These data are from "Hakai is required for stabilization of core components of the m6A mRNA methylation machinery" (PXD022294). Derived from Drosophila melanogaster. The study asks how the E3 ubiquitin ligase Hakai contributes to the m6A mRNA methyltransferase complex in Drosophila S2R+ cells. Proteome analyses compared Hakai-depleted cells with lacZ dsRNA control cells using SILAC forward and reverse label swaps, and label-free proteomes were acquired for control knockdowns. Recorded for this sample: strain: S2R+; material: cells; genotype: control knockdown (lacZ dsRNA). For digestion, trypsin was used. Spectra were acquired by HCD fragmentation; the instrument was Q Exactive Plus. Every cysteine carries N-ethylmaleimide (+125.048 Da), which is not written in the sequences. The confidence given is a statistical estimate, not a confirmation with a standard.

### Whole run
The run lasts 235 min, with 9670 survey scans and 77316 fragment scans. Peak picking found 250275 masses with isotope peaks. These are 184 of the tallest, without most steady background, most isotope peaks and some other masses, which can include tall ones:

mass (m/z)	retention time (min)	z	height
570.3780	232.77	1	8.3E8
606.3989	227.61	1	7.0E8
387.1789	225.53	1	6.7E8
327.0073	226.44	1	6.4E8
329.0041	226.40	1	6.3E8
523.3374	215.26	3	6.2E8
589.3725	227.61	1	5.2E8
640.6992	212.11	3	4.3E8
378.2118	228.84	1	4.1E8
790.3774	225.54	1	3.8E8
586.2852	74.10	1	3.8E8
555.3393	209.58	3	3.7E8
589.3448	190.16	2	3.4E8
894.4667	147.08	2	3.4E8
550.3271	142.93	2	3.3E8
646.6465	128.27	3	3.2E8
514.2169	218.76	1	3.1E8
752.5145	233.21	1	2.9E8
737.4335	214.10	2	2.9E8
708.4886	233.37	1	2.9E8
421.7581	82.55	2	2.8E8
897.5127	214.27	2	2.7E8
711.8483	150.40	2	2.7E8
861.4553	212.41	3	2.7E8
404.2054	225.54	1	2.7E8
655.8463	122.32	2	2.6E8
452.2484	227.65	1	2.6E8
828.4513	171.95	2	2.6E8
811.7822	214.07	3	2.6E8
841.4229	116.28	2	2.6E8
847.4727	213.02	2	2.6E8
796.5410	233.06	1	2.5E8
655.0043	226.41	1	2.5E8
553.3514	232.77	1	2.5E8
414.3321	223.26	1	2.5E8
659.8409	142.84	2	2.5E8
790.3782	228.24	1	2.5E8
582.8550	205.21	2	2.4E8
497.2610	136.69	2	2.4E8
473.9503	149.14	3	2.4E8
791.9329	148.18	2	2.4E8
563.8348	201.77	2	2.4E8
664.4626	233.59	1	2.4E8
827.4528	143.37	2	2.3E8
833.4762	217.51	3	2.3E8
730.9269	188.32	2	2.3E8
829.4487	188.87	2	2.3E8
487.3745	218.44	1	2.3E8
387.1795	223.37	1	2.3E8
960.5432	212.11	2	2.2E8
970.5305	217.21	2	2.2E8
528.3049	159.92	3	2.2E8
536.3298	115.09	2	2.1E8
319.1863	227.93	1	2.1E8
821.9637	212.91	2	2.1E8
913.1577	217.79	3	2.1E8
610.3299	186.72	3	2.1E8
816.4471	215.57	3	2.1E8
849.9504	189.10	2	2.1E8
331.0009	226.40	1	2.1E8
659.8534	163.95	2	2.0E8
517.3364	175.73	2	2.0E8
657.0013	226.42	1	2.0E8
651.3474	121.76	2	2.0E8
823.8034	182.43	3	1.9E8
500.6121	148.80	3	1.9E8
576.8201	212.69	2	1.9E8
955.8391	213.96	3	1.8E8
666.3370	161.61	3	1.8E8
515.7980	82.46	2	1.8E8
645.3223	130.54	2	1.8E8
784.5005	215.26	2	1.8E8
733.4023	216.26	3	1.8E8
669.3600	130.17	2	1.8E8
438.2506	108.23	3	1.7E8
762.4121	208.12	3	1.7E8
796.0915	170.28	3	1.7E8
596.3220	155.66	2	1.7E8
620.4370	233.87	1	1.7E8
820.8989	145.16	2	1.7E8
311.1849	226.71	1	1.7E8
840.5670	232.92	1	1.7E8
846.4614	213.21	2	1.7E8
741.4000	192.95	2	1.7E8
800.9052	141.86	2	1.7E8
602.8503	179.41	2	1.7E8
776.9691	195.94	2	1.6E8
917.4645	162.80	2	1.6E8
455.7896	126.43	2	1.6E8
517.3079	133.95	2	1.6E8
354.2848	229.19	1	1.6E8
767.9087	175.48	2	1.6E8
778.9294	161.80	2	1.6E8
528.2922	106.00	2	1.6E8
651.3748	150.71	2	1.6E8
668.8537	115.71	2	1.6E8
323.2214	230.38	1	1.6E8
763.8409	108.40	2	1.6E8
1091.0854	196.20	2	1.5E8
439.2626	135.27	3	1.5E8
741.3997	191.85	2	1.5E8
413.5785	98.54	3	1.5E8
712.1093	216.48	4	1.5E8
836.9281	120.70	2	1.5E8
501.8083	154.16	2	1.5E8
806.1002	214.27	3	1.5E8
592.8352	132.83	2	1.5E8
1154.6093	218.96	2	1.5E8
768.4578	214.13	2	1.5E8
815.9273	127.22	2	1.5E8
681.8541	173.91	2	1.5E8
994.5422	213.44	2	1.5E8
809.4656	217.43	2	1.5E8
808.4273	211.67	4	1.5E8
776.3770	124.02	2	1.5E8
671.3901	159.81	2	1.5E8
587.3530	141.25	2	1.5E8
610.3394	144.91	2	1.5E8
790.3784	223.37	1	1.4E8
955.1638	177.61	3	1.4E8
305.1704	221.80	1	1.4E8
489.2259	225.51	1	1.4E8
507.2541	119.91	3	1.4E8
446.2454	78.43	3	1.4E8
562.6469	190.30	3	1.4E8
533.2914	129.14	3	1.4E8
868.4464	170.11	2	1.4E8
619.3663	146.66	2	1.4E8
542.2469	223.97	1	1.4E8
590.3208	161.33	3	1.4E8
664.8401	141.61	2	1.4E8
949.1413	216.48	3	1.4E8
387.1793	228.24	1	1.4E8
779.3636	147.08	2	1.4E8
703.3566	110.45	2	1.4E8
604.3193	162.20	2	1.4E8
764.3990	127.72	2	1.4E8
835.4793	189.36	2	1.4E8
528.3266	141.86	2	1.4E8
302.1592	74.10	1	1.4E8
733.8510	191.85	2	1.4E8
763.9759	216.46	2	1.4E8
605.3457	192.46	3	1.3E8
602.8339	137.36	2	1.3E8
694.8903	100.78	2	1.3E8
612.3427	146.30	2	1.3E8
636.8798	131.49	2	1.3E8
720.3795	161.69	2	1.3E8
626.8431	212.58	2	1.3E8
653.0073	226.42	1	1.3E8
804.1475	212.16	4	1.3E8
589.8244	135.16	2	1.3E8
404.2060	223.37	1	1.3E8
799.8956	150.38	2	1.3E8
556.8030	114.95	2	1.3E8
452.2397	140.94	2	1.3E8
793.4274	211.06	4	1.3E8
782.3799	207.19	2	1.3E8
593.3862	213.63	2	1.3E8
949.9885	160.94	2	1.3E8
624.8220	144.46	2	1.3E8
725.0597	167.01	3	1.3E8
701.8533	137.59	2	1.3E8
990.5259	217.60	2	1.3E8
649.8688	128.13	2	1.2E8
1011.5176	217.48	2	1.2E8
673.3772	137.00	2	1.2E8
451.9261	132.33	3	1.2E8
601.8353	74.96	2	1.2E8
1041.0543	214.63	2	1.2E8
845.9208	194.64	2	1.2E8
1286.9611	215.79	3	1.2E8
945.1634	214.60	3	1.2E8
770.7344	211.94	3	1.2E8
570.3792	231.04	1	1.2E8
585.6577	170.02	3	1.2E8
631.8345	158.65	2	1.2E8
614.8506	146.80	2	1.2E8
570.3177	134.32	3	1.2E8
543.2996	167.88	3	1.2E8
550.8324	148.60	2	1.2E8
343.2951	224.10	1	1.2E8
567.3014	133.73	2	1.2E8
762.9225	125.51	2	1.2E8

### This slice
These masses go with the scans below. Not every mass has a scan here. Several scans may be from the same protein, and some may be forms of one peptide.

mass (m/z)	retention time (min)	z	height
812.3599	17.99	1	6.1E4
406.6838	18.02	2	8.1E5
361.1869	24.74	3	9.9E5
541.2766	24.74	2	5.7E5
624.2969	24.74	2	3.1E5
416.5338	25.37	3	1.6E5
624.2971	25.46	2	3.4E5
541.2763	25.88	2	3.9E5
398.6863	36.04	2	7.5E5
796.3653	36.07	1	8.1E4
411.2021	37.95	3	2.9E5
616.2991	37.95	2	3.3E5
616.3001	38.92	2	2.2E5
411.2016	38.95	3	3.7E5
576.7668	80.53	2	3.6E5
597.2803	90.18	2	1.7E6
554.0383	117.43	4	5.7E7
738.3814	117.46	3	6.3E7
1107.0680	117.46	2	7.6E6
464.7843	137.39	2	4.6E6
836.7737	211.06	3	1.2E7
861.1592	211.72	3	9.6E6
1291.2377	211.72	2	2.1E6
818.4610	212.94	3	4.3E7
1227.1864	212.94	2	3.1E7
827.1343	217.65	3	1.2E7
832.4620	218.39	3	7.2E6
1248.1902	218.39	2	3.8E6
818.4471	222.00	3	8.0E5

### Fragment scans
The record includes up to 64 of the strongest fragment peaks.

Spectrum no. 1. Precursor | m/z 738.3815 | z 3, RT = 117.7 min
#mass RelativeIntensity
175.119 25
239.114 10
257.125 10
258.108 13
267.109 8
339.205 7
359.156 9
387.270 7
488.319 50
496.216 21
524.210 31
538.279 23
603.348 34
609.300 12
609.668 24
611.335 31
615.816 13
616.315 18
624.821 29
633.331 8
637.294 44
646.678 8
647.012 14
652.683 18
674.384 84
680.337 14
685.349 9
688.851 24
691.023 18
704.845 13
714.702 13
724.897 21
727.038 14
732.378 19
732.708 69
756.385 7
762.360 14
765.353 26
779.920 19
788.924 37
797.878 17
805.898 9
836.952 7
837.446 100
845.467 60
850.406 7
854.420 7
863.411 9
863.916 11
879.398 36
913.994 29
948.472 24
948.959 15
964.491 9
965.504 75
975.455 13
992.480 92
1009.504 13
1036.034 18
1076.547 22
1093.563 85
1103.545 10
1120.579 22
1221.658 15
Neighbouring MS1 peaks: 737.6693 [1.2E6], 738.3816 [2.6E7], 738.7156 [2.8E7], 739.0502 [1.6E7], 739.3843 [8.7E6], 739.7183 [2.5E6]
Assigned peaks: y1 +R at 175.12; y3 +VL at 387.27; y4 +T at 488.32; y5 +D at 603.35; y6 +A at 674.38; y7 +Y at 837.45; y8 +Q at 965.50; y9 +Q at 1093.56; y10 +K at 1221.66; y10(2+) at 611.34; y12(2+) +NL at 724.90; y13(2+) +Q at 788.92; y14(2+) +L at 845.47; y15(2+) +H at 913.99; y16(3+) +E at 652.68; y17(2+) +D at 1036.03; y17(3+) at 691.02; y18(3+) +A at 714.70; b3 +AAD at 258.11; b5 +EH at 524.21; b6 +L at 637.29; b7 +Q at 765.35; b8 +N at 879.40; b9 +L at 992.48; b10 +K at 1120.58; b11(2+) +Q at 624.82; b12(2+) +Q at 688.85; b14(2+) +YA at 805.90; b15(2+) +D at 863.41; y8-NH3 at 948.47; y9-NH3 at 1076.55; y9-H2O(2+) at 538.28; y13-H2O(2+) at 779.92; y14-NH3(2+) at 836.95; b9-NH3 at 975.46; b10-NH3 at 1103.55; b11-H2O(2+) at 615.82; b12-NH3(2+) at 680.34; a5 at 496.22; a6 at 609.30; a9 at 964.49; p-H2O(3+) at 732.38; p-NH3(3+) at 732.71; int(EH-CO) at 239.11; int(QQ) at 257.13; int(EH) at 267.11; b11-H2O(2+)+i at 616.32; b15(2+)+i at 863.92
Likeliest peptide: AADEHLQNLKQQYADTVLR
Match confidence: near certain, 99%
Protein: Vinculin (Vinc, O46037)

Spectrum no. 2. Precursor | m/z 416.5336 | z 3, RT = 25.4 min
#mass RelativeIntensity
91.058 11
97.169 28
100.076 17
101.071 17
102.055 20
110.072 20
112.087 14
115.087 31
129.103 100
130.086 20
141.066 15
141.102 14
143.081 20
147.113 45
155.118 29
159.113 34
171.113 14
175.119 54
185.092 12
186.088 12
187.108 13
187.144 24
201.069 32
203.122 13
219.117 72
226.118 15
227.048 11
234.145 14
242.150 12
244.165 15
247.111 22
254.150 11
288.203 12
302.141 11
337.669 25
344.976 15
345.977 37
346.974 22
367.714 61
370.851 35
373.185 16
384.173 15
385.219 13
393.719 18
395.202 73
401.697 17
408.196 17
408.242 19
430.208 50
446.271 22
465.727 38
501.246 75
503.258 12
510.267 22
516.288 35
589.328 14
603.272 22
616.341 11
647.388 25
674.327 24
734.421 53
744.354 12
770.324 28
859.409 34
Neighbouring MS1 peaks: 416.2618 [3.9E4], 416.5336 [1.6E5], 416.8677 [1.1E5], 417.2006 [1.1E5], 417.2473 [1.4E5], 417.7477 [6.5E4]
Assigned peaks: y1 +K at 147.11; y4 +GNK at 446.27; y5 +C at 674.33; y5(2+) at 337.67; y6(2+) +A at 373.19; y7(2+) +G at 401.70; y8 +G at 859.41; y8(2+) at 430.21; y9(2+) +A at 465.73; y10(2+) +A at 501.25; b2 +M[Oxidation]V at 247.11; y1-H2O at 129.10; y1-NH3 at 130.09; b3-CH4SO at 254.15; b7-CH4SO at 510.27; a2 at 219.12; p-CH4SO(3+) at 395.20; int(AGG) at 186.09; int(VAA) at 242.15
Likeliest peptide: M[Oxidation]VAAGGACGNKK
Match confidence: near certain, 99%
Protein: Vinculin (Vinc, O46037)

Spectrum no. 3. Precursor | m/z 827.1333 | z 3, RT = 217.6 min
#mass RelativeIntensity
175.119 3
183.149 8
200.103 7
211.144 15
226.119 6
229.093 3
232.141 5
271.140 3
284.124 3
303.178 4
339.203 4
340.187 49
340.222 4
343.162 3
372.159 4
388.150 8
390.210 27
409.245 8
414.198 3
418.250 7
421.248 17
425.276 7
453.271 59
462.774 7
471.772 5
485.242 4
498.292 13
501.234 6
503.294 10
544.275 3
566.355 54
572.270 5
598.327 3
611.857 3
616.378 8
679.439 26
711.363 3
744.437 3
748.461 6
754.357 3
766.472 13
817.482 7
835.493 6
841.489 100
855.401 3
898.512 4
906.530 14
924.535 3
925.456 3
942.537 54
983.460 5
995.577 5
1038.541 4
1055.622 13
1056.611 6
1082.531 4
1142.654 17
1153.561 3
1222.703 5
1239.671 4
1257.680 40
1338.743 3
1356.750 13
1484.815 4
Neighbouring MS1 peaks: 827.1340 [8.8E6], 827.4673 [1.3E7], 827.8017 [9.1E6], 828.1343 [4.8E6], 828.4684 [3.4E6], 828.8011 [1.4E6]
Assigned peaks: y1 +R at 175.12; y2 +G at 232.14; y3 +A at 303.18; y4 +S at 390.21; y5 +I at 503.29; y6 +L at 616.38; y7 +Q at 744.44; y8 +P at 841.49; y8(2+) at 421.25; y9 +T at 942.54; y9(2+) at 471.77; y10 +L at 1055.62; y11 +S at 1142.65; y12 +D at 1257.68; y13 +V at 1356.75; y14 +Q at 1484.82; b2 +[Delta:H(2)C(2)]-IA at 211.14; b3 +E at 340.19; b4 +I at 453.27; b5 +L at 566.36; b6 +L at 679.44; b7 +S at 766.47; b9 +SA at 924.54; b10 +A at 995.58; b12 +QV at 1222.70; y12-H2O at 1239.67; y13-H2O at 1338.74; b7-H2O at 748.46; b8-H2O at 835.49; b9-H2O at 906.53; a2 at 183.15; a4 at 425.28; int(AQ) at 200.10; int(PQ) at 226.12; int(AAQ) at 271.14; int(PQL) at 339.20; int(QVD) at 343.16; int(AQVD) at 414.20
Likeliest peptide: [Delta:H(2)C(2)]-IAEILLSSAAQVDSLTPQLISAGR
Match confidence: very likely, 90%
Protein: Vinculin (Vinc, O46037)

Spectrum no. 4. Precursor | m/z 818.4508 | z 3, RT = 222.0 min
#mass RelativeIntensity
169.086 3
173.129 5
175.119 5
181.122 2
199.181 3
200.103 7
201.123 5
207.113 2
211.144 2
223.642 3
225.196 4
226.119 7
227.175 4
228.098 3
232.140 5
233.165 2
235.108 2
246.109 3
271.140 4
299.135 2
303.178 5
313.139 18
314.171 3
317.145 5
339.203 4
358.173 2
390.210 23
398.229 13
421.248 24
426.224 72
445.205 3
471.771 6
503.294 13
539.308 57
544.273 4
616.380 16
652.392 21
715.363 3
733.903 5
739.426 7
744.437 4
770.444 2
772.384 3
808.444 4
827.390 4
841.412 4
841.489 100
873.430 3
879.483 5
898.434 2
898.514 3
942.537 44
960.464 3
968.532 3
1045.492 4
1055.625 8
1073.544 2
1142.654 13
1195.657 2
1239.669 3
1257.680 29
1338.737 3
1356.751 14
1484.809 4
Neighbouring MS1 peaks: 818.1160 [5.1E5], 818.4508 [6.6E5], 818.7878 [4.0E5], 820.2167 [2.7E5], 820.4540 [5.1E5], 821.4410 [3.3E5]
Compared with scan 3, this peptide measures about 26.05 Da lighter. The peaks in common include scan 3's y8(2+), y9, y9(2+), y10, y11, y12, y13 and y14.
Assigned peaks: y1 +R at 175.12; y2 +G at 232.14; y3 +A at 303.18; y4 +S at 390.21; y5 +I at 503.29; y6 +L at 616.38; y7 +Q at 744.44; y8 +P at 841.49; y8(2+) at 421.25; y9 +T at 942.54; y9(2+) at 471.77; y10 +L at 1055.63; y11 +S at 1142.65; y12 +D at 1257.68; y13 +V at 1356.75; y14 +Q at 1484.81; b3 +IAE at 314.17; y12-H2O at 1239.67; y13-H2O at 1338.74; y14-H2O(2+) at 733.90; int(LS-CO) at 173.13; int(IL-CO) at 199.18; int(AQ) at 200.10; int(LS) at 201.12; int(PQ) at 226.12; int(IL) at 227.18; int(SSA-H2O) at 228.10; int(SSA) at 246.11; int(AAQ) at 271.14; int(SSAA) at 317.15; int(PQL) at 339.20; int(SAAQ) at 358.17
Likeliest peptide: IAEILLSSAAQVDSLTPQLISAGR
Match confidence: very likely, 90%
Protein: Vinculin (Vinc, O46037)

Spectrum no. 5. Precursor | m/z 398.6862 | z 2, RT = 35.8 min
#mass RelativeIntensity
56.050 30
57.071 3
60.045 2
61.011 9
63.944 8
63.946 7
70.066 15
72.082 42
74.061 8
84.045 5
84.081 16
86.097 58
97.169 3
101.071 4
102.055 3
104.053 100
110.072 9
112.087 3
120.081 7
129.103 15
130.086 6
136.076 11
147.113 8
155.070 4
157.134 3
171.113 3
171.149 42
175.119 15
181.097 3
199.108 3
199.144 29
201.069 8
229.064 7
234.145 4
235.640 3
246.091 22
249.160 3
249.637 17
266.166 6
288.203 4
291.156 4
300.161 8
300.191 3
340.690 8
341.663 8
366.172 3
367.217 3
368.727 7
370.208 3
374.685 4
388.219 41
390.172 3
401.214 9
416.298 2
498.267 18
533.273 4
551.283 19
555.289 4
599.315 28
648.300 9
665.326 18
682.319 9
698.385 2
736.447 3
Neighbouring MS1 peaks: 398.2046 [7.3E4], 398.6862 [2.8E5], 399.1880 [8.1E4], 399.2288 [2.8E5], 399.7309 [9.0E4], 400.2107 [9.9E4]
Assigned peaks: y1 +K at 147.11; y2 +S at 234.15; y4 +PG at 388.22; y5 +Y at 551.28; y6 +N at 665.33; b2 +MN at 246.09; y1-H2O at 129.10; y1-NH3 at 130.09; y4-H2O at 370.21; y5-H2O at 533.27; y6-NH3 at 648.30; b2-NH3 at 229.06; p-NH3(2+) at 390.17; immonium S at 60.05; immonium P at 70.07; immonium K-NH3 at 84.08; immonium M at 104.05; immonium Y at 136.08
Likeliest peptide: MNYPGSK
Match confidence: near certain, 99%
Protein: Vinculin (Vinc, O46037)
Further peaks fit a co-eluting peptide: VVTPPER/2 at m/z 399.23, with y1 at 175.12; b2 at 199.14; b3 at 300.19; y3 at 401.21; y4 at 498.27; y5 at 599.32; y6 at 698.39

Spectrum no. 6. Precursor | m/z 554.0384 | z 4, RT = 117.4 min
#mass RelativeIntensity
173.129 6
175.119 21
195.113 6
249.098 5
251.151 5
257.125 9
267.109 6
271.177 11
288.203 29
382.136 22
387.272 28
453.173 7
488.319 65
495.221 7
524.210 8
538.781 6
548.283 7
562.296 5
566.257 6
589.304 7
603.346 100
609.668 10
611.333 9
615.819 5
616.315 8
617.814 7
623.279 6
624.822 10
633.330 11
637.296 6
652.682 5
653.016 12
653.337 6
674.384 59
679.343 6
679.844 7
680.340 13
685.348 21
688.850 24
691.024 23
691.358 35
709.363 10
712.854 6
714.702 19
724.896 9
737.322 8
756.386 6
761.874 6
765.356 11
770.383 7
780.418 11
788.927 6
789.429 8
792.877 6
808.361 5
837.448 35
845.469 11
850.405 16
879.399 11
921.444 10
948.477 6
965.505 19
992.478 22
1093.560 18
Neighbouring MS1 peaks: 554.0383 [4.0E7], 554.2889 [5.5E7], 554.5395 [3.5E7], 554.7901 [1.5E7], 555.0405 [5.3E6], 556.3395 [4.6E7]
The same neutral mass as scan 1, at another charge and at about the same time. The peaks in common include that scan's y9, y10(2+), y12(2+), y13(2+), y14(2+), y16(3+), y17(3+) and y18(3+).
Assigned peaks: y1 +R at 175.12; y2 +L at 288.20; y3 +V at 387.27; y4 +T at 488.32; y5 +D at 603.35; y6 +A at 674.38; y7 +Y at 837.45; y8 +Q at 965.51; y9 +Q at 1093.56; y10(2+) +K at 611.33; y12(2+) +NL at 724.90; y13(2+) +Q at 788.93; y14(2+) +L at 845.47; y15(3+) +H at 609.67; y16(3+) +E at 652.68; y17(3+) +D at 691.02; y18(3+) +A at 714.70; b5 at 524.21; b6 +L at 637.30; b7 +Q at 765.36; b8 +N at 879.40; b9 +L at 992.48; b11(2+) +KQ at 624.82; b12(2+) +Q at 688.85; b13(2+) +Y at 770.38; b18(3+) at 680.34; y2-NH3 at 271.18; y8-NH3 at 948.48; y13-NH3(2+) at 780.42; b11-H2O(2+) at 615.82; b12-H2O(2+) at 679.84; b13-NH3(2+) at 761.87; int(EH-H2O) at 249.10; int(HL) at 251.15; int(QQ) at 257.13; int(EH) at 267.11; int(DEH) at 382.14; int(ADEH) at 453.17; int(DEHL) at 495.22; int(KQQY) at 548.28; y16(3+)+i at 653.02; y17(3+)+i at 691.36; y13(2+)+i at 789.43
Likeliest peptide: AADEHLQNLKQQYADTVLR
Match confidence: near certain, 99%
Protein: Vinculin (Vinc, O46037)

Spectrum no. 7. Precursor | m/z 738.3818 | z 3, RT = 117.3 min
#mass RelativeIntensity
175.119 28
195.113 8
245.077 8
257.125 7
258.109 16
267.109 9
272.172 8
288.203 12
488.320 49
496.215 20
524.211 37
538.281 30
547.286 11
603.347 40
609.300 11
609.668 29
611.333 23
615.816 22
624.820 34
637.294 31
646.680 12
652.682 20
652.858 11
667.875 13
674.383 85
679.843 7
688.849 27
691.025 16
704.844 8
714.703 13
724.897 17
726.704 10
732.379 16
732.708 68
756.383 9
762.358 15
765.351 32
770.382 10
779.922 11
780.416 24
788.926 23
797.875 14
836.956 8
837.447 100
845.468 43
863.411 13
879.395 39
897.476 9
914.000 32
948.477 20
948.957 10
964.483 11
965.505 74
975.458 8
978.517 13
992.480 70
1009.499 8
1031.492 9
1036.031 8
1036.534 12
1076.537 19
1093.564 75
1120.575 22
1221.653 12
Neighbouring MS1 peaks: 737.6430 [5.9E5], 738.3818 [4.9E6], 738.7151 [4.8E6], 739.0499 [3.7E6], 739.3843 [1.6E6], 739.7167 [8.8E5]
The same precursor as scan 1 and at about the same time. The peaks in common include scan 1's y12(2+), y13(2+), y14(2+), y15(2+), y16(3+), y17(2+), y17(3+) and y18(3+).
Assigned peaks: y1 +R at 175.12; y2 +L at 288.20; y4 +TV at 488.32; y5 +D at 603.35; y6 +A at 674.38; y7 +Y at 837.45; y8 +Q at 965.51; y9 +Q at 1093.56; y9(2+) at 547.29; y10 +K at 1221.65; y10(2+) at 611.33; y11(2+) +L at 667.88; y12(2+) +N at 724.90; y13(2+) +Q at 788.93; y14(2+) +L at 845.47; y15(2+) +H at 914.00; y16(2+) +E at 978.52; y16(3+) at 652.68; y17(2+) +D at 1036.03; y17(3+) at 691.03; y18(3+) +A at 714.70; b3 +AAD at 258.11; b5 +EH at 524.21; b6 +L at 637.29; b7 +Q at 765.35; b8 +N at 879.40; b9 +L at 992.48; b10 +K at 1120.58; b11(2+) +Q at 624.82; b12(2+) +Q at 688.85; b13(2+) +Y at 770.38; b15(2+) +AD at 863.41; y8-NH3 at 948.48; y9-NH3 at 1076.54; y9-H2O(2+) at 538.28; y13-H2O(2+) at 779.92; y13-NH3(2+) at 780.42; y14-NH3(2+) at 836.96; b9-NH3 at 975.46; b11-H2O(2+) at 615.82; b12-H2O(2+) at 679.84; a5 at 496.22; a6 at 609.30; a9 at 964.48; p-H2O(3+) at 732.38; p-NH3(3+) at 732.71; int(DE) at 245.08; int(QQ) at 257.13; int(EH) at 267.11; y17(2+)+i at 1036.53
Likeliest peptide: AADEHLQNLKQQYADTVLR
Match confidence: near certain, 99%
Protein: Vinculin (Vinc, O46037)

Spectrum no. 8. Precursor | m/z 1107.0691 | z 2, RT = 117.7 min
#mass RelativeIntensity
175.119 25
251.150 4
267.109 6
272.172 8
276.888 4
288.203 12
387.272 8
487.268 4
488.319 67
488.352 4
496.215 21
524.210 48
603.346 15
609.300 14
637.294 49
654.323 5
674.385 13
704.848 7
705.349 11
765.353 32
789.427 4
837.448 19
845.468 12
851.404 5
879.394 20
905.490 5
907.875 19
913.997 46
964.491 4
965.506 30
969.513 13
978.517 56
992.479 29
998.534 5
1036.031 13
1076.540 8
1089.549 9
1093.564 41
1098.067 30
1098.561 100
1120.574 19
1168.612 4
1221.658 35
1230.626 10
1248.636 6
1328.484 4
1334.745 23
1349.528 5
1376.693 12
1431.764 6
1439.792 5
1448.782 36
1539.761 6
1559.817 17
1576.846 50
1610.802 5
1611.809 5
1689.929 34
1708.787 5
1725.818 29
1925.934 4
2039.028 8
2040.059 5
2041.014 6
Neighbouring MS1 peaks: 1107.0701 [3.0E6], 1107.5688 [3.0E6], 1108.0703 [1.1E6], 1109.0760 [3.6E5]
The same neutral mass as scan 7, at another charge and at about the same time. Shared peaks include that scan's y7, y8, y9, y10, y14(2+), y15(2+), y16(2+) and y17(2+).
Assigned peaks: y1 +R at 175.12; y2 +L at 288.20; y3 +V at 387.27; y4 +T at 488.32; y5 +D at 603.35; y6 +A at 674.39; y7 +Y at 837.45; y8 +Q at 965.51; y9 +Q at 1093.56; y10 +K at 1221.66; y11 +L at 1334.75; y12 +N at 1448.78; y13 +Q at 1576.85; y14 +L at 1689.93; y14(2+) at 845.47; y15(2+) +H at 914.00; y16(2+) +E at 978.52; y17(2+) +D at 1036.03; b5 at 524.21; b6 +L at 637.29; b7 +Q at 765.35; b8 +N at 879.39; b9 +L at 992.48; b10 +K at 1120.57; b11 +Q at 1248.64; b12 +Q at 1376.69; b13 +Y at 1539.76; b14 +A at 1610.80; b15 +D at 1725.82; b17 +TV at 1925.93; b18 +L at 2039.03; y9-NH3 at 1076.54; y12-NH3 at 1431.76; y13-NH3 at 1559.82; y15-NH3(2+) at 905.49; y16-H2O(2+) at 969.51; b11-H2O at 1230.63; b15-NH3 at 1708.79; a5 at 496.22; a6 at 609.30; a8 at 851.40; a9 at 964.49; p-H2O(2+) at 1098.07; p-NH3(2+) at 1098.56; int(HL) at 251.15; int(EH) at 267.11; b14+i at 1611.81
Likeliest peptide: AADEHLQNLKQQYADTVLR
Match confidence: near certain, 99%
Protein: Vinculin (Vinc, O46037)

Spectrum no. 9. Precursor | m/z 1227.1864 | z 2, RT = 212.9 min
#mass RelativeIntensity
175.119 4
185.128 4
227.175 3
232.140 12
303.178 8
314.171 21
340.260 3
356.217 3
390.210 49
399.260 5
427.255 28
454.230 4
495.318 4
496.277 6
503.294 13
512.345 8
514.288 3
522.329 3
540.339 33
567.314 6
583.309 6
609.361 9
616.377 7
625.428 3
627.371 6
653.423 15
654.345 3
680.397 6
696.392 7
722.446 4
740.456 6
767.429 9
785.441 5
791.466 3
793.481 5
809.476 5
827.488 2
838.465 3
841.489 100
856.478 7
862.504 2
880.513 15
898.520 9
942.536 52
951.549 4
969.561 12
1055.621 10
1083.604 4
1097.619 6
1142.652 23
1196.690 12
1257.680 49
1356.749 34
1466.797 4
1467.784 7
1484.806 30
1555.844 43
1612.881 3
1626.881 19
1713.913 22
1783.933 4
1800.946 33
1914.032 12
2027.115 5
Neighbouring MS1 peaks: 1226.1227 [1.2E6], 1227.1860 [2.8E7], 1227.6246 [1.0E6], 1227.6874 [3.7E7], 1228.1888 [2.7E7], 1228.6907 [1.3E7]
The same neutral mass as scan 4, in a different charge state, but 9 min earlier. Shared peaks include that scan's y6, y8, y9, y10, y11, y12, y13 and y14.
Assigned peaks: y1 +R at 175.12; y2 +G at 232.14; y3 +A at 303.18; y4 +S at 390.21; y5 +I at 503.29; y6 +L at 616.38; y8 +PQ at 841.49; y9 +T at 942.54; y10 +L at 1055.62; y11 +S at 1142.65; y12 +D at 1257.68; y13 +V at 1356.75; y14 +Q at 1484.81; y15 +A at 1555.84; y16 +A at 1626.88; y17 +S at 1713.91; y18 +S at 1800.95; y19 +L at 1914.03; y20 +L at 2027.12; b2 +IA at 185.13; b3 +E at 314.17; b4 +I at 427.26; b5 +L at 540.34; b6 +L at 653.42; b7 +S at 740.46; b8 +S at 827.49; b9 +A at 898.52; b10 +A at 969.56; b11 +Q at 1097.62; b12 +V at 1196.69; b16 at 1612.88; y14-H2O at 1466.80; y14-NH3 at 1467.78; y18-NH3 at 1783.93; b5-H2O at 522.33; b7-H2O at 722.45; b8-H2O at 809.48; b9-H2O at 880.51; b10-H2O at 951.55; a4 at 399.26; a5 at 512.35; a6 at 625.43; int(IL) at 227.18; int(ILL) at 340.26; int(EIL) at 356.22
Likeliest peptide: IAEILLSSAAQVDSLTPQLISAGR
Match confidence: near certain, 99%
Protein: Vinculin (Vinc, O46037)

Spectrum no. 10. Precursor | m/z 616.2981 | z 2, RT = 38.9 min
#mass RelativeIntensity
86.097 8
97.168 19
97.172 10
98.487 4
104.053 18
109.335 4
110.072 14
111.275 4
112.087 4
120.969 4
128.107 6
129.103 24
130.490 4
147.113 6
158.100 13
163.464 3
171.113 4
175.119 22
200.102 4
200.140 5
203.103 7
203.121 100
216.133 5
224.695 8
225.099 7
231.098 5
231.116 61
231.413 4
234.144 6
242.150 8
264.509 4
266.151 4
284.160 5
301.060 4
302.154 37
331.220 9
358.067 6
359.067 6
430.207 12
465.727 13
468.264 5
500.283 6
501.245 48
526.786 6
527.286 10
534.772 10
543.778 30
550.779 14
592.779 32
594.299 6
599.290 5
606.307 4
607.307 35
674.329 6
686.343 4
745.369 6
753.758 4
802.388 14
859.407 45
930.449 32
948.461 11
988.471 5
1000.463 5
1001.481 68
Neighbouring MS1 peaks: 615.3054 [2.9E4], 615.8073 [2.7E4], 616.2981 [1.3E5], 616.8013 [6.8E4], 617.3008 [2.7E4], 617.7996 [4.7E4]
Relative to scan 2, this peptide measures about 16.00 Da lighter. Shared peaks include that scan's y1, y5, y8, y9(2+) and y10(2+). Shifted by that mass: scan 2's b2 to 231.12.
Assigned peaks: y1 +K at 147.11; y5 at 674.33; y6 +A at 745.37; y7 +G at 802.39; y8 +G at 859.41; y9 +A at 930.45; y9(2+) at 465.73; y10 +A at 1001.48; y10(2+) at 501.25; y11(2+) +V at 550.78; b2 +MV at 231.12; b3 +A at 302.15; b5 +AG at 430.21; y1-H2O at 129.10; a2 at 203.12; int(VA) at 171.11; int(AAG) at 200.10; int(VAA) at 242.15; immonium M at 104.05
Likeliest peptide: MVAAGGACGNKK
Match confidence: near certain, 99%
Protein: Vinculin (Vinc, O46037)

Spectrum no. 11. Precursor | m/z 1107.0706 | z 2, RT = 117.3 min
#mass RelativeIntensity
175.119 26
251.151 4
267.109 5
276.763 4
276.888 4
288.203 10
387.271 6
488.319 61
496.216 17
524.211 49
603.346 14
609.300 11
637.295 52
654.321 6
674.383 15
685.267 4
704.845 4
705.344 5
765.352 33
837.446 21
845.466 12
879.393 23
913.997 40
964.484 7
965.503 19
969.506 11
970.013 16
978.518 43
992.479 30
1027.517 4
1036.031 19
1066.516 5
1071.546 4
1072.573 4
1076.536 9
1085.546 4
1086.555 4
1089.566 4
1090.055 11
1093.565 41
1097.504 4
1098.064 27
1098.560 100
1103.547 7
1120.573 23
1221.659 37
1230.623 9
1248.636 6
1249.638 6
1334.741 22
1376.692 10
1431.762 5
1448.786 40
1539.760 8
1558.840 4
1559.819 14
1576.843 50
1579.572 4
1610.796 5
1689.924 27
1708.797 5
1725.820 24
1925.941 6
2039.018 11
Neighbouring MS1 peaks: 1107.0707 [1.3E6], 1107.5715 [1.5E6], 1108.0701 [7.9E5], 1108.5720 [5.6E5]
Same neutral mass as scan 6, in a different charge state and at about the same time. Shared peaks include that scan's y3, y4, y5, y6, y7, y8, y9 and y14(2+).
Assigned peaks: y1 +R at 175.12; y2 +L at 288.20; y3 +V at 387.27; y4 +T at 488.32; y5 +D at 603.35; y6 +A at 674.38; y7 +Y at 837.45; y8 +Q at 965.50; y9 +Q at 1093.57; y10 +K at 1221.66; y11 +L at 1334.74; y12 +N at 1448.79; y13 +Q at 1576.84; y14 +L at 1689.92; y14(2+) at 845.47; y15(2+) +H at 914.00; y16(2+) +E at 978.52; y17(2+) +D at 1036.03; y18(2+) +A at 1071.55; b5 at 524.21; b6 +L at 637.30; b7 +Q at 765.35; b8 +N at 879.39; b9 +L at 992.48; b10 +K at 1120.57; b11 +Q at 1248.64; b12 +Q at 1376.69; b13 +Y at 1539.76; b14 +A at 1610.80; b15 +D at 1725.82; b17 +TV at 1925.94; b18 +L at 2039.02; y9-NH3 at 1076.54; y12-NH3 at 1431.76; y13-H2O at 1558.84; y13-NH3 at 1559.82; y16-H2O(2+) at 969.51; y16-NH3(2+) at 970.01; y17-NH3(2+) at 1027.52; b10-NH3 at 1103.55; b11-H2O at 1230.62; b15-NH3 at 1708.80; a5 at 496.22; a6 at 609.30; a9 at 964.48; p-H2O(2+) at 1098.06; p-NH3(2+) at 1098.56; int(HL) at 251.15; int(EH) at 267.11; b11+i at 1249.64
Likeliest peptide: AADEHLQNLKQQYADTVLR
Match confidence: near certain, 99%
Protein: Vinculin (Vinc, O46037)

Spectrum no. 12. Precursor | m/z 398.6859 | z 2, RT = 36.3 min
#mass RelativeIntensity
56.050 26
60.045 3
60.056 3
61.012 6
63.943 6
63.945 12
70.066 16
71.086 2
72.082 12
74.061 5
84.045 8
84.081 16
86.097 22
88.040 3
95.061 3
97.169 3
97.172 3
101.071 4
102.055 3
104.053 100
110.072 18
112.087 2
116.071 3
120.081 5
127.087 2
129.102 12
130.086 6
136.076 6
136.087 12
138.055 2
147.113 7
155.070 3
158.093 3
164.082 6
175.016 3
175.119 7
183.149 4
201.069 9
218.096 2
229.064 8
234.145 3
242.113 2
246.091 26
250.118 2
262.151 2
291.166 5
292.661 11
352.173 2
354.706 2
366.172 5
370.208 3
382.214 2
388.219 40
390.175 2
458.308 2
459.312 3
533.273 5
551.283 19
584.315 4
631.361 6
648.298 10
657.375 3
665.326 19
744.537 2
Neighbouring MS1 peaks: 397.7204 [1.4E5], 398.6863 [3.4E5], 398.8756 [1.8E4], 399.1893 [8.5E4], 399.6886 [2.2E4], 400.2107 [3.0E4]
Same precursor as scan 5 and at about the same time. Recurring here: scan 5's b2, y1, y2, y4, y5 and y6.
Assigned peaks: y1 +K at 147.11; y2 +S at 234.15; y3 +G at 291.17; y4 +P at 388.22; y5 +Y at 551.28; y6 +N at 665.33; b2 +MN at 246.09; y1-H2O at 129.10; y1-NH3 at 130.09; y4-H2O at 370.21; y5-H2O at 533.27; y6-NH3 at 648.30; b2-NH3 at 229.06; a2 at 218.10; p-NH3(2+) at 390.18; int(PGS) at 242.11; immonium S at 60.05; immonium P at 70.07; immonium K-NH3 at 84.08; immonium M at 104.05; immonium Y at 136.08
Likeliest peptide: MNYPGSK
Match confidence: near certain, 99%
Protein: Vinculin (Vinc, O46037)

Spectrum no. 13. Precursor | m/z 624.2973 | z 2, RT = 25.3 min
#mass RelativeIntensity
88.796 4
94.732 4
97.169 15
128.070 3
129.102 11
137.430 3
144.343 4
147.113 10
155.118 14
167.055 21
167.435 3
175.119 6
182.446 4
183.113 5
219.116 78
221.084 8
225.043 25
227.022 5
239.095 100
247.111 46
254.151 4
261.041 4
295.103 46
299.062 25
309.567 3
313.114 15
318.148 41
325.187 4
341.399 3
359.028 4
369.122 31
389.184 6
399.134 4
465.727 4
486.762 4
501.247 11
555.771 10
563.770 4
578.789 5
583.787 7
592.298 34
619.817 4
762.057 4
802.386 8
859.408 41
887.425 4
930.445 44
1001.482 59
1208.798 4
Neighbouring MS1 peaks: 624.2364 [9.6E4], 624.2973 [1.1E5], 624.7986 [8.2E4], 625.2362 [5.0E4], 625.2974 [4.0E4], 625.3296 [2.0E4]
Same neutral mass as scan 2, in a different charge state and at about the same time. Recurring here: scan 2's b2, y1, y8, y9(2+) and y10(2+).
Assigned peaks: y1 +K at 147.11; y7 at 802.39; y8 +G at 859.41; y9 +A at 930.45; y9(2+) at 465.73; y10 +A at 1001.48; y10(2+) at 501.25; b2 +M[Oxidation]V at 247.11; b3 +A at 318.15; b4 +A at 389.18; y1-H2O at 129.10; b2-CH4SO at 183.11; b3-CH4SO at 254.15; b4-CH4SO at 325.19; a2 at 219.12; p-CH4SO(2+) at 592.30
Likeliest peptide: M[Oxidation]VAAGGACGNKK
Match confidence: very likely, 90%
Protein: Vinculin (Vinc, O46037)

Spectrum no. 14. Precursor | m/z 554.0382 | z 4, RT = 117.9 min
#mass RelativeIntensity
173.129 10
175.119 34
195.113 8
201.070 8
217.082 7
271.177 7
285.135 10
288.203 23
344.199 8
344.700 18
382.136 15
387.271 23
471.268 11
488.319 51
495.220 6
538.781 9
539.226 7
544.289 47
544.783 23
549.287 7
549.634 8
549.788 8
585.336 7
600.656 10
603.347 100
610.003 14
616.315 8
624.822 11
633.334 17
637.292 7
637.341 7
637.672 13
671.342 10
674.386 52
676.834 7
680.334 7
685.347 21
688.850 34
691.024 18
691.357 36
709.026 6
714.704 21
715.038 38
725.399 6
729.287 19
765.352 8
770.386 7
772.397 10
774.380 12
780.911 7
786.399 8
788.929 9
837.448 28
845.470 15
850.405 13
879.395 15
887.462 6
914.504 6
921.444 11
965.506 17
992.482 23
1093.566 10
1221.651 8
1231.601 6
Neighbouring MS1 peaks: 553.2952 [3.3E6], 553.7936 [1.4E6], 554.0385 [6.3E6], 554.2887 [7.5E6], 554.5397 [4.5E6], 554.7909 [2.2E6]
The same neutral mass as scan 8, in a different charge state and at about the same time. The peaks in common include scan 8's y4, y5, y6, y7, y8, y9, y10 and y14(2+).
Assigned peaks: y1 +R at 175.12; y2 +L at 288.20; y3 +V at 387.27; y4 +T at 488.32; y5 +D at 603.35; y6 +A at 674.39; y7 +Y at 837.45; y8 +Q at 965.51; y9 +Q at 1093.57; y10 +K at 1221.65; y13(2+) +QNL at 788.93; y14(2+) +L at 845.47; y17(3+) +DEH at 691.02; y18(3+) +A at 714.70; b6 at 637.29; b7 +Q at 765.35; b8 +N at 879.40; b9 +L at 992.48; b11(2+) +KQ at 624.82; b12(2+) +Q at 688.85; b13(2+) +Y at 770.39; y2-NH3 at 271.18; y5-H2O at 585.34; b11-NH3 at 1231.60; p-NH3(4+) at 549.79; int(DT) at 217.08; int(DEH) at 382.14; int(DEHL) at 495.22; y17(3+)+i at 691.36; y18(3+)+i at 715.04
Likeliest peptide: AADEHLQNLKQQYADTVLR
Match confidence: near certain, 99%
Protein: Vinculin (Vinc, O46037)

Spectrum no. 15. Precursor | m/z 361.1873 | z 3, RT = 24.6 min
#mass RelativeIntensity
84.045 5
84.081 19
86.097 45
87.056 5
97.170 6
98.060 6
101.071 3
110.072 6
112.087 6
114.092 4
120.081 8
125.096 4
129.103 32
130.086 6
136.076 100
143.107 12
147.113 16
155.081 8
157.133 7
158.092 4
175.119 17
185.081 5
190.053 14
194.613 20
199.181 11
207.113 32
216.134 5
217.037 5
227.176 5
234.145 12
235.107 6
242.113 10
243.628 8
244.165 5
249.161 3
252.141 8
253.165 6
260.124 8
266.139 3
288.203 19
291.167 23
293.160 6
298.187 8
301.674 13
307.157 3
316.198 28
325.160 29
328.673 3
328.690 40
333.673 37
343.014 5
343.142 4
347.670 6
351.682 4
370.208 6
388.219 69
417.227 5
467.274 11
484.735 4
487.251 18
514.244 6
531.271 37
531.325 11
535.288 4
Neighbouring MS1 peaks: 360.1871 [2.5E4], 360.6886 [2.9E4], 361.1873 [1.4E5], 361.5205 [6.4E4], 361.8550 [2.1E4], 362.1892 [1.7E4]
Relative to scan 5, this peptide measures about 285.18 Da heavier. Recurring here: scan 5's y1, y2 and y4. Moved by the same mass: scan 5's b2 to 531.27 (b4 here).
Assigned peaks: y1 +K at 147.11; y2 +S at 234.15; y3 +G at 291.17; y4 +P at 388.22; y4(2+) at 194.61; y8(2+) at 484.74; b3 +IRM[Oxidation] at 417.23; b4 +N at 531.27; b4(2+) at 266.14; b5(2+) +Y at 347.67; y1-H2O at 129.10; y1-NH3 at 130.09; y2-H2O at 216.13; y4-H2O at 370.21; b2-NH3 at 253.17; b4-CH4SO at 467.27; b4-NH3 at 514.24; int(PG) at 155.08; int(PGS) at 242.11; immonium K-NH3 at 84.08; immonium L/I at 86.10; immonium N at 87.06; immonium R-NH3 at 112.09; immonium Y at 136.08
Likeliest peptide: IRM[Oxidation]NYPGSK
Match confidence: near certain, 99%
Protein: Vinculin (Vinc, O46037)

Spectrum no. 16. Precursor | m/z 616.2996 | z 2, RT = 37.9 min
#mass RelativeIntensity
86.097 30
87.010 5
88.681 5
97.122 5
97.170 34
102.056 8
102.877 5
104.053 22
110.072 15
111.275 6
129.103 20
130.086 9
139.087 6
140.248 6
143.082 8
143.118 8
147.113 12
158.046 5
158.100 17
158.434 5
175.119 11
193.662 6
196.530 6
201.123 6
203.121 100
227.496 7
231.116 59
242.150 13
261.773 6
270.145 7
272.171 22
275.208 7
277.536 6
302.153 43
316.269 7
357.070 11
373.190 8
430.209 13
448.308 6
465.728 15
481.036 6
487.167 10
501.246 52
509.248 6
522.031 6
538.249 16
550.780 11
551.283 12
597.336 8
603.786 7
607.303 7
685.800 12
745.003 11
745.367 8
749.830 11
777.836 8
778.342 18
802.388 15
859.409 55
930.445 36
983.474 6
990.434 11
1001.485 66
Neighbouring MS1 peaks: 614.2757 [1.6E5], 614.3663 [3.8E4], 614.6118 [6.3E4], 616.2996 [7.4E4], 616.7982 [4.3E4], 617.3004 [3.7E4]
The same precursor as scan 10. The peaks in common include scan 10's y6, y7, y8, y9, y9(2+), y10, y10(2+) and y11(2+).
Assigned peaks: y1 +K at 147.11; y2 +K at 275.21; y6 at 745.37; y7 +G at 802.39; y8 +G at 859.41; y9 +A at 930.45; y9(2+) at 465.73; y10 +A at 1001.49; y10(2+) at 501.25; y11(2+) +V at 550.78; b2 +MV at 231.12; b3 +A at 302.15; b4 +A at 373.19; b5 +G at 430.21; y1-H2O at 129.10; y1-NH3 at 130.09; a2 at 203.12; int(AA) at 143.08; int(VAA) at 242.15; immonium M at 104.05; y11(2+)+i at 551.28
Likeliest peptide: MVAAGGACGNKK
Match confidence: near certain, 99%
Protein: Vinculin (Vinc, O46037)

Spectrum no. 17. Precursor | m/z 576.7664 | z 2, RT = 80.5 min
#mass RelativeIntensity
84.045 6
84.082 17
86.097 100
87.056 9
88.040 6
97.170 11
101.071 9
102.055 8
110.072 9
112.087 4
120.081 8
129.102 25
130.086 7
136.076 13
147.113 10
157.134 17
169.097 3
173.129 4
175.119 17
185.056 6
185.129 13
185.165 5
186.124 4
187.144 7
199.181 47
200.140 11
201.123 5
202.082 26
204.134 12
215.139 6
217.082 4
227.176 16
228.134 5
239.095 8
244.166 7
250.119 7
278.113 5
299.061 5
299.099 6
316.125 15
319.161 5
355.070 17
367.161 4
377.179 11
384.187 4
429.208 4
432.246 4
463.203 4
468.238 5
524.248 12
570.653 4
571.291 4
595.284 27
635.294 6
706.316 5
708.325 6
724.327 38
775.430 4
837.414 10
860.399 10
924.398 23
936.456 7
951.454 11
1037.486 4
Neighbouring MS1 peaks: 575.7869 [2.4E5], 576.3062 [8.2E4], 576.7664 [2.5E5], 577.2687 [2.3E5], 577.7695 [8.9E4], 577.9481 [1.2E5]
Assigned peaks: y1 +R at 175.12; y3 +SD at 377.18; y4 +F at 524.25; y5 +A at 595.28; y6 +Q[Deamidated] at 724.33; y7 +L at 837.41; y8 +N at 951.45; b2 +SN at 202.08; b3 +N at 316.13; b4 +L at 429.21; y6-H2O at 706.32; b2-NH3 at 185.06; b3-NH3 at 299.10; int(NL-CO) at 200.14; int(NL) at 228.13; immonium L/I at 86.10; immonium N at 87.06; immonium D at 88.04; immonium R-NH3 at 112.09; immonium F at 120.08
Likeliest peptide: SNNLQ[Deamidated]AFSDR
Match confidence: near certain, 99%
Protein: Vinculin (Vinc, O46037)

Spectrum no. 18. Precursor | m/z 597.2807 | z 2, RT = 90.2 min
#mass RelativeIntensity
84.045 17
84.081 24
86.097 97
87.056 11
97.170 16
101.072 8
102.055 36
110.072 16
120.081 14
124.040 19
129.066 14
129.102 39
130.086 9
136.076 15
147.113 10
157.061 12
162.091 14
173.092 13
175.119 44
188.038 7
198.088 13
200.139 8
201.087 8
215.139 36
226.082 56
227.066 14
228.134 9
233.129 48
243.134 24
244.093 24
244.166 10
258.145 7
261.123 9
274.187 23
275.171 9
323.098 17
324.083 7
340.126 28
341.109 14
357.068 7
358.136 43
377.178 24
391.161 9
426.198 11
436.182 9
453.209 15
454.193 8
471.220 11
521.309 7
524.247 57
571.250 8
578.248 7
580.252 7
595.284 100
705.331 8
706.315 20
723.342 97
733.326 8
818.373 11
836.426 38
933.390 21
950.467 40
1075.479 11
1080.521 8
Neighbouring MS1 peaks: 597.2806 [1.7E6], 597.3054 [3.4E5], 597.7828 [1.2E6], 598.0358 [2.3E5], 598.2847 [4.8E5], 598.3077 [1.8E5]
Compared with scan 17, this peptide measures about 41.03 Da heavier. Recurring here: that scan's y1, y3, y4 and y5.
Assigned peaks: y1 +R at 175.12; y3 +SD at 377.18; y4 +F at 524.25; y5 +A at 595.28; y6 +Q at 723.34; y7 +L at 836.43; y8 +N at 950.47; b2 +[Acetyl]-SN at 244.09; b3 +N at 358.14; b4 +L at 471.22; y6-H2O at 705.33; y6-NH3 at 706.32; b2-H2O at 226.08; b2-NH3 at 227.07; b3-H2O at 340.13; b3-NH3 at 341.11; b4-H2O at 453.21; b4-NH3 at 454.19; a1 at 102.06; int(NL-CO) at 200.14; int(NL) at 228.13; immonium Q-NH3 at 84.05; immonium L/I at 86.10; immonium N at 87.06; immonium Q at 101.07; immonium F at 120.08
Likeliest peptide: [Acetyl]-SNNLQAFSDR
Match confidence: likely, 70%
Close rivals: something unlisted (long shot, 30%)
Protein: Vinculin (Vinc, O46037), if the peptide is right

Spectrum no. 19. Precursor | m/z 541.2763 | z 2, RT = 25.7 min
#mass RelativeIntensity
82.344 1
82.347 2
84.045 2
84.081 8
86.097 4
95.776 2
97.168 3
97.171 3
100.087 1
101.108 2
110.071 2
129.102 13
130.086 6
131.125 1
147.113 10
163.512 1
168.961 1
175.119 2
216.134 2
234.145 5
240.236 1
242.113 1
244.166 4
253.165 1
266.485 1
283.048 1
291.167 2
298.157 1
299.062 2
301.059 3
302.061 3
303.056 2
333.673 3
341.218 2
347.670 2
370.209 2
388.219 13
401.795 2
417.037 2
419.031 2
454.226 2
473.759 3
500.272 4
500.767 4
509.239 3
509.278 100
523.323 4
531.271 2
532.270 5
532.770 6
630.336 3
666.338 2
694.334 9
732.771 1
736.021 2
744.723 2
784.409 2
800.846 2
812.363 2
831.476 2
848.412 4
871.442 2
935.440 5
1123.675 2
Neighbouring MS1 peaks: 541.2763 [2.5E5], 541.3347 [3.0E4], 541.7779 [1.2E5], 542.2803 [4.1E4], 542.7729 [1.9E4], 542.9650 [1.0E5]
Same neutral mass as scan 15, in a different charge state. The peaks in common include scan 15's b4, b5(2+), y1, y2, y3 and y4.
Assigned peaks: y1 +K at 147.11; y2 +S at 234.15; y3 +G at 291.17; y4 +P at 388.22; y7 +M[Oxidation]NY at 812.36; b4 at 531.27; b5 +Y at 694.33; b5(2+) at 347.67; b7 +PG at 848.41; b8 +S at 935.44; y1-H2O at 129.10; y1-NH3 at 130.09; y2-H2O at 216.13; y4-H2O at 370.21; b2-NH3 at 253.17; b5-CH4SO at 630.34; b7-CH4SO at 784.41; b8-CH4SO at 871.44; a5 at 666.34; p-CH4SO(2+) at 509.28; p-H2O(2+) at 532.27; int(PGS) at 242.11; immonium K-NH3 at 84.08; immonium L/I at 86.10; immonium K at 101.11; p-H2O(2+)+i at 532.77
Likeliest peptide: IRM[Oxidation]NYPGSK
Match confidence: near certain, 99%
Protein: Vinculin (Vinc, O46037)

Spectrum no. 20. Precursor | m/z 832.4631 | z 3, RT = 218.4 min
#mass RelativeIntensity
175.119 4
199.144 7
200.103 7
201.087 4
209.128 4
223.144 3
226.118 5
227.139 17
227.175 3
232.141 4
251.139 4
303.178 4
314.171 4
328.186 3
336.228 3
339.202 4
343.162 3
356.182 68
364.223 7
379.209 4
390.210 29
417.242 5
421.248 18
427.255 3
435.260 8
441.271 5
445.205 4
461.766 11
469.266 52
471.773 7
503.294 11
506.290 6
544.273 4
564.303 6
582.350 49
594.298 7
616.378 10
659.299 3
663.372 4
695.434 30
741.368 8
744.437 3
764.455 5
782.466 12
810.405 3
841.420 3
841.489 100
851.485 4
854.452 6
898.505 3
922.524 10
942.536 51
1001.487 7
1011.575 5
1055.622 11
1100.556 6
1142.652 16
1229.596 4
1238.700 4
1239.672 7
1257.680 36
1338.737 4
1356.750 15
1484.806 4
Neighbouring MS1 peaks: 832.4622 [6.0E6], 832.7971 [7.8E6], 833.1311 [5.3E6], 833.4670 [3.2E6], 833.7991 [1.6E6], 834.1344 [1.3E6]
Relative to scan 9, this peptide measures about 42.01 Da heavier. The peaks in common include that scan's y6, y8, y9, y10, y11, y12, y13 and y14. Shifted by that mass: scan 9's b2 to 227.14, b3 to 356.18, b4 to 469.27, b5 to 582.35, b6 to 695.43.
Assigned peaks: y1 +R at 175.12; y2 +G at 232.14; y3 +A at 303.18; y4 +S at 390.21; y5 +I at 503.29; y6 +L at 616.38; y7 +Q at 744.44; y8 +P at 841.49; y8(2+) at 421.25; y9 +T at 942.54; y9(2+) at 471.77; y10 +L at 1055.62; y11 +S at 1142.65; y12 +D at 1257.68; y13 +V at 1356.75; y14 +Q at 1484.81; b2 +[Acetyl]-IA at 227.14; b3 +E at 356.18; b4 +I at 469.27; b5 +L at 582.35; b6 +L at 695.43; b7 +S at 782.47; b10 +SAA at 1011.58; b12 +QV at 1238.70; y12-H2O at 1239.67; y13-H2O at 1338.74; b2-H2O at 209.13; b7-H2O at 764.46; b8-H2O at 851.49; b9-H2O at 922.52; a2 at 199.14; a3 at 328.19; a4 at 441.27; int(AQ) at 200.10; int(AE) at 201.09; int(PQ) at 226.12; int(IL) at 227.18; int(AEI) at 314.17; int(PQL) at 339.20; int(QVD) at 343.16; int(AEIL) at 427.26
Likeliest peptide: [Acetyl]-IAEILLSSAAQVDSLTPQLISAGR
Match confidence: very likely, 90%
Protein: Vinculin (Vinc, O46037)

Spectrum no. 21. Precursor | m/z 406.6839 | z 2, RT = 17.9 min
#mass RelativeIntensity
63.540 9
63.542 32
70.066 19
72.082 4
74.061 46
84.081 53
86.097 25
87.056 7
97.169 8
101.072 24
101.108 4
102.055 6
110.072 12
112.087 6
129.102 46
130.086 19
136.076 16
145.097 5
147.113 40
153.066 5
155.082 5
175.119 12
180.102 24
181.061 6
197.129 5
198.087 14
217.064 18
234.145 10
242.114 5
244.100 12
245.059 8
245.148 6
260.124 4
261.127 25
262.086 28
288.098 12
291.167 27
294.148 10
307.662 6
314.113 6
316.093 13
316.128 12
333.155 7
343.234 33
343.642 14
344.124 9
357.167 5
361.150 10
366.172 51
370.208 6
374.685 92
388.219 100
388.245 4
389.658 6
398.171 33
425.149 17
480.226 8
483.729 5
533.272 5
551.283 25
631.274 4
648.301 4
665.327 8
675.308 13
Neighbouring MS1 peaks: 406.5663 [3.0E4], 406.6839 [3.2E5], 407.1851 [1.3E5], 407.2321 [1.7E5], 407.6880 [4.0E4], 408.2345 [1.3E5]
Relative to scan 5, this peptide measures about 16.00 Da heavier. Shared peaks include that scan's y1, y2, y4, y5 and y6. Shifted by that mass: that scan's b2 to 262.09.
Assigned peaks: y1 +K at 147.11; y2 +S at 234.15; y3 +G at 291.17; y4 +P at 388.22; y5 +Y at 551.28; y6 +N at 665.33; b2 +M[Oxidation]N at 262.09; b3 +Y at 425.15; y1-H2O at 129.10; y1-NH3 at 130.09; y4-H2O at 370.21; y5-H2O at 533.27; y6-NH3 at 648.30; b2-CH4SO at 198.09; b2-NH3 at 245.06; b3-CH4SO at 361.15; p-CH4SO(2+) at 374.69; p-NH3(2+) at 398.17; int(PGS) at 242.11; immonium P at 70.07; immonium K-NH3 at 84.08; immonium N at 87.06; immonium K at 101.11; immonium Y at 136.08
Likeliest peptide: M[Oxidation]NYPGSK
Match confidence: near certain, 99%
Protein: Vinculin (Vinc, O46037)

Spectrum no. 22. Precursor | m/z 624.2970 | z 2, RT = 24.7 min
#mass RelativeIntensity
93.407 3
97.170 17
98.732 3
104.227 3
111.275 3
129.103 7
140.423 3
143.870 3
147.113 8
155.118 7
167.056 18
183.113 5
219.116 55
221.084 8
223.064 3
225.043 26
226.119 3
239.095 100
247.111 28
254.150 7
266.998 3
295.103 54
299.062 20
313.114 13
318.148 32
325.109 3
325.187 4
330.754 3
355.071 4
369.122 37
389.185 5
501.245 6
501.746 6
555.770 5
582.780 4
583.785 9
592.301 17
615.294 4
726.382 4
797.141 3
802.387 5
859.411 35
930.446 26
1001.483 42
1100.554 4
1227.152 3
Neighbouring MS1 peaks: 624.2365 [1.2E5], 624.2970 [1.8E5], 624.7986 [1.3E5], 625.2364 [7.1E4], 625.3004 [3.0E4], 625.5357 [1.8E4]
The same neutral mass as scan 2, at another charge. Recurring here: that scan's b2, y1, y8 and y10(2+).
Assigned peaks: y1 +K at 147.11; y7 at 802.39; y8 +G at 859.41; y9 +A at 930.45; y10 +A at 1001.48; y10(2+) at 501.25; y11 +V at 1100.55; b2 +M[Oxidation]V at 247.11; b3 +A at 318.15; b4 +A at 389.19; y1-H2O at 129.10; b2-CH4SO at 183.11; b3-CH4SO at 254.15; b4-CH4SO at 325.19; a2 at 219.12; p-CH4SO(2+) at 592.30; p-H2O(2+) at 615.29; y10(2+)+i at 501.75
Likeliest peptide: M[Oxidation]VAAGGACGNKK
Match confidence: near certain, 99%
Protein: Vinculin (Vinc, O46037)

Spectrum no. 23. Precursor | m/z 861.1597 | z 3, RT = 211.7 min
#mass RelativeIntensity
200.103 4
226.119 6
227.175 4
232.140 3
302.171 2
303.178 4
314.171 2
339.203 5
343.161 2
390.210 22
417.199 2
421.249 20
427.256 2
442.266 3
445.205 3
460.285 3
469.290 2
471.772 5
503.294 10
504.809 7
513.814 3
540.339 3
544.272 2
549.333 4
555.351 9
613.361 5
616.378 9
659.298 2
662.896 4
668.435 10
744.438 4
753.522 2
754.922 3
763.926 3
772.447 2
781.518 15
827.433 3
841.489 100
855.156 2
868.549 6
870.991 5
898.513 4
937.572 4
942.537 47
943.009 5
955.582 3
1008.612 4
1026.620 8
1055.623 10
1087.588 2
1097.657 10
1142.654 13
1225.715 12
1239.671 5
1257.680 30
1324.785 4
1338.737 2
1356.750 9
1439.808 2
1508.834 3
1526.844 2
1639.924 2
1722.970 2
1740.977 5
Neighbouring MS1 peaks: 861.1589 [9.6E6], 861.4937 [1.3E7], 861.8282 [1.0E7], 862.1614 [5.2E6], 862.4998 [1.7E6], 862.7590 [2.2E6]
Relative to scan 9, this peptide measures about 128.10 Da heavier. The peaks in common include that scan's y5, y6, y8, y9, y10, y11, y12 and y13. Shifted by that mass: scan 9's b3 to 442.27 (b4 here), b4 to 555.35 (b5 here), b5 to 668.44 (b6 here), b6 to 781.52 (b7 here), b7 to 868.55 (b8 here).
Assigned peaks: y2 +GR at 232.14; y3 +A at 303.18; y4 +S at 390.21; y5 +I at 503.29; y6 +L at 616.38; y7 +Q at 744.44; y8 +P at 841.49; y8(2+) at 421.25; y9 +T at 942.54; y9(2+) at 471.77; y10 +L at 1055.62; y11 +S at 1142.65; y12 +D at 1257.68; y13 +V at 1356.75; b4 at 442.27; b5 +I at 555.35; b6 +L at 668.44; b7 +L at 781.52; b8 +S at 868.55; b9 +S at 955.58; b10 +A at 1026.62; b10(2+) at 513.81; b11 +A at 1097.66; b11(2+) at 549.33; b12 +Q at 1225.72; b12(2+) at 613.36; b13 +V at 1324.79; b13(2+) at 662.90; b14 +D at 1439.81; b15 +S at 1526.84; b15(2+) at 763.93; b16 +L at 1639.92; b17 +T at 1740.98; b17(2+) at 870.99; y12-H2O at 1239.67; y13-H2O at 1338.74; b9-H2O at 937.57; b9-H2O(2+) at 469.29; b10-H2O at 1008.61; b10-H2O(2+) at 504.81; b15-H2O at 1508.83; b15-H2O(2+) at 754.92; b17-H2O at 1722.97; a7 at 753.52; p-H2O(3+) at 855.16; int(AQ) at 200.10; int(PQ) at 226.12; int(IL) at 227.18; int(SLT) at 302.17; int(IAE) at 314.17; int(PQL) at 339.20; int(QVD) at 343.16; int(DSLT) at 417.20; int(IAEI) at 427.26
Likeliest peptide: KIAEILLSSAAQVDSLTPQLISAGR
Match confidence: near certain, 99%
Protein: Vinculin (Vinc, O46037)

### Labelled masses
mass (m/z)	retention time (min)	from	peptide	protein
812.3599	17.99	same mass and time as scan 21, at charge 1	M[Oxidation]NYPGSK	Vinc
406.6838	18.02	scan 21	M[Oxidation]NYPGSK	Vinc
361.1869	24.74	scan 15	IRM[Oxidation]NYPGSK	Vinc
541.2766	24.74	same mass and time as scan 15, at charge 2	IRM[Oxidation]NYPGSK	Vinc
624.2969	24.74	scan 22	M[Oxidation]VAAGGACGNKK	Vinc
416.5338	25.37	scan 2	M[Oxidation]VAAGGACGNKK	Vinc
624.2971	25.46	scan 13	M[Oxidation]VAAGGACGNKK	Vinc
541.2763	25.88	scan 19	IRM[Oxidation]NYPGSK	Vinc
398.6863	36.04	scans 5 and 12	MNYPGSK	Vinc
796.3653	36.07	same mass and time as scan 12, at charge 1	MNYPGSK	Vinc
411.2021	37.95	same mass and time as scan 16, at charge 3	MVAAGGACGNKK	Vinc
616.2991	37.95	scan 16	MVAAGGACGNKK	Vinc
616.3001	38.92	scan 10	MVAAGGACGNKK	Vinc
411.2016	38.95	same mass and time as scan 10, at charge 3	MVAAGGACGNKK	Vinc
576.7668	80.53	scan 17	SNNLQ[Deamidated]AFSDR	Vinc
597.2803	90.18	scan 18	[Acetyl]-SNNLQAFSDR (uncertain)	Vinc, if the peptide is right
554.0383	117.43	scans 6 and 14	AADEHLQNLKQQYADTVLR	Vinc
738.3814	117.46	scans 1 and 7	AADEHLQNLKQQYADTVLR	Vinc
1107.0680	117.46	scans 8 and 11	AADEHLQNLKQQYADTVLR	Vinc
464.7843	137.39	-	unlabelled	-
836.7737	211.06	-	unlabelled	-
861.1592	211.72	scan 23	KIAEILLSSAAQVDSLTPQLISAGR	Vinc
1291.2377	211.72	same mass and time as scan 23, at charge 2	KIAEILLSSAAQVDSLTPQLISAGR	Vinc
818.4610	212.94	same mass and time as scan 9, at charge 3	IAEILLSSAAQVDSLTPQLISAGR	Vinc
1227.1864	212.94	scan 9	IAEILLSSAAQVDSLTPQLISAGR	Vinc
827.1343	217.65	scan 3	[Delta:H(2)C(2)]-IAEILLSSAAQVDSLTPQLISAGR	Vinc
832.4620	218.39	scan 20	[Acetyl]-IAEILLSSAAQVDSLTPQLISAGR	Vinc
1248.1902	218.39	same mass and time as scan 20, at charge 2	[Acetyl]-IAEILLSSAAQVDSLTPQLISAGR	Vinc
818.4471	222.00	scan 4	IAEILLSSAAQVDSLTPQLISAGR	Vinc

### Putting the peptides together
- Scans 1, 2, 3, 4, 5, 6, 7, 8, 9, 10, 11, 12, 13, 14, 15, 16, 17, 19, 20, 21, 22 and 23: 7 peptides of Vinculin (Vinc, O46037). These scans cover residues 515-524 and 531-594 of its 961 residues. Scan 18 may belong here too.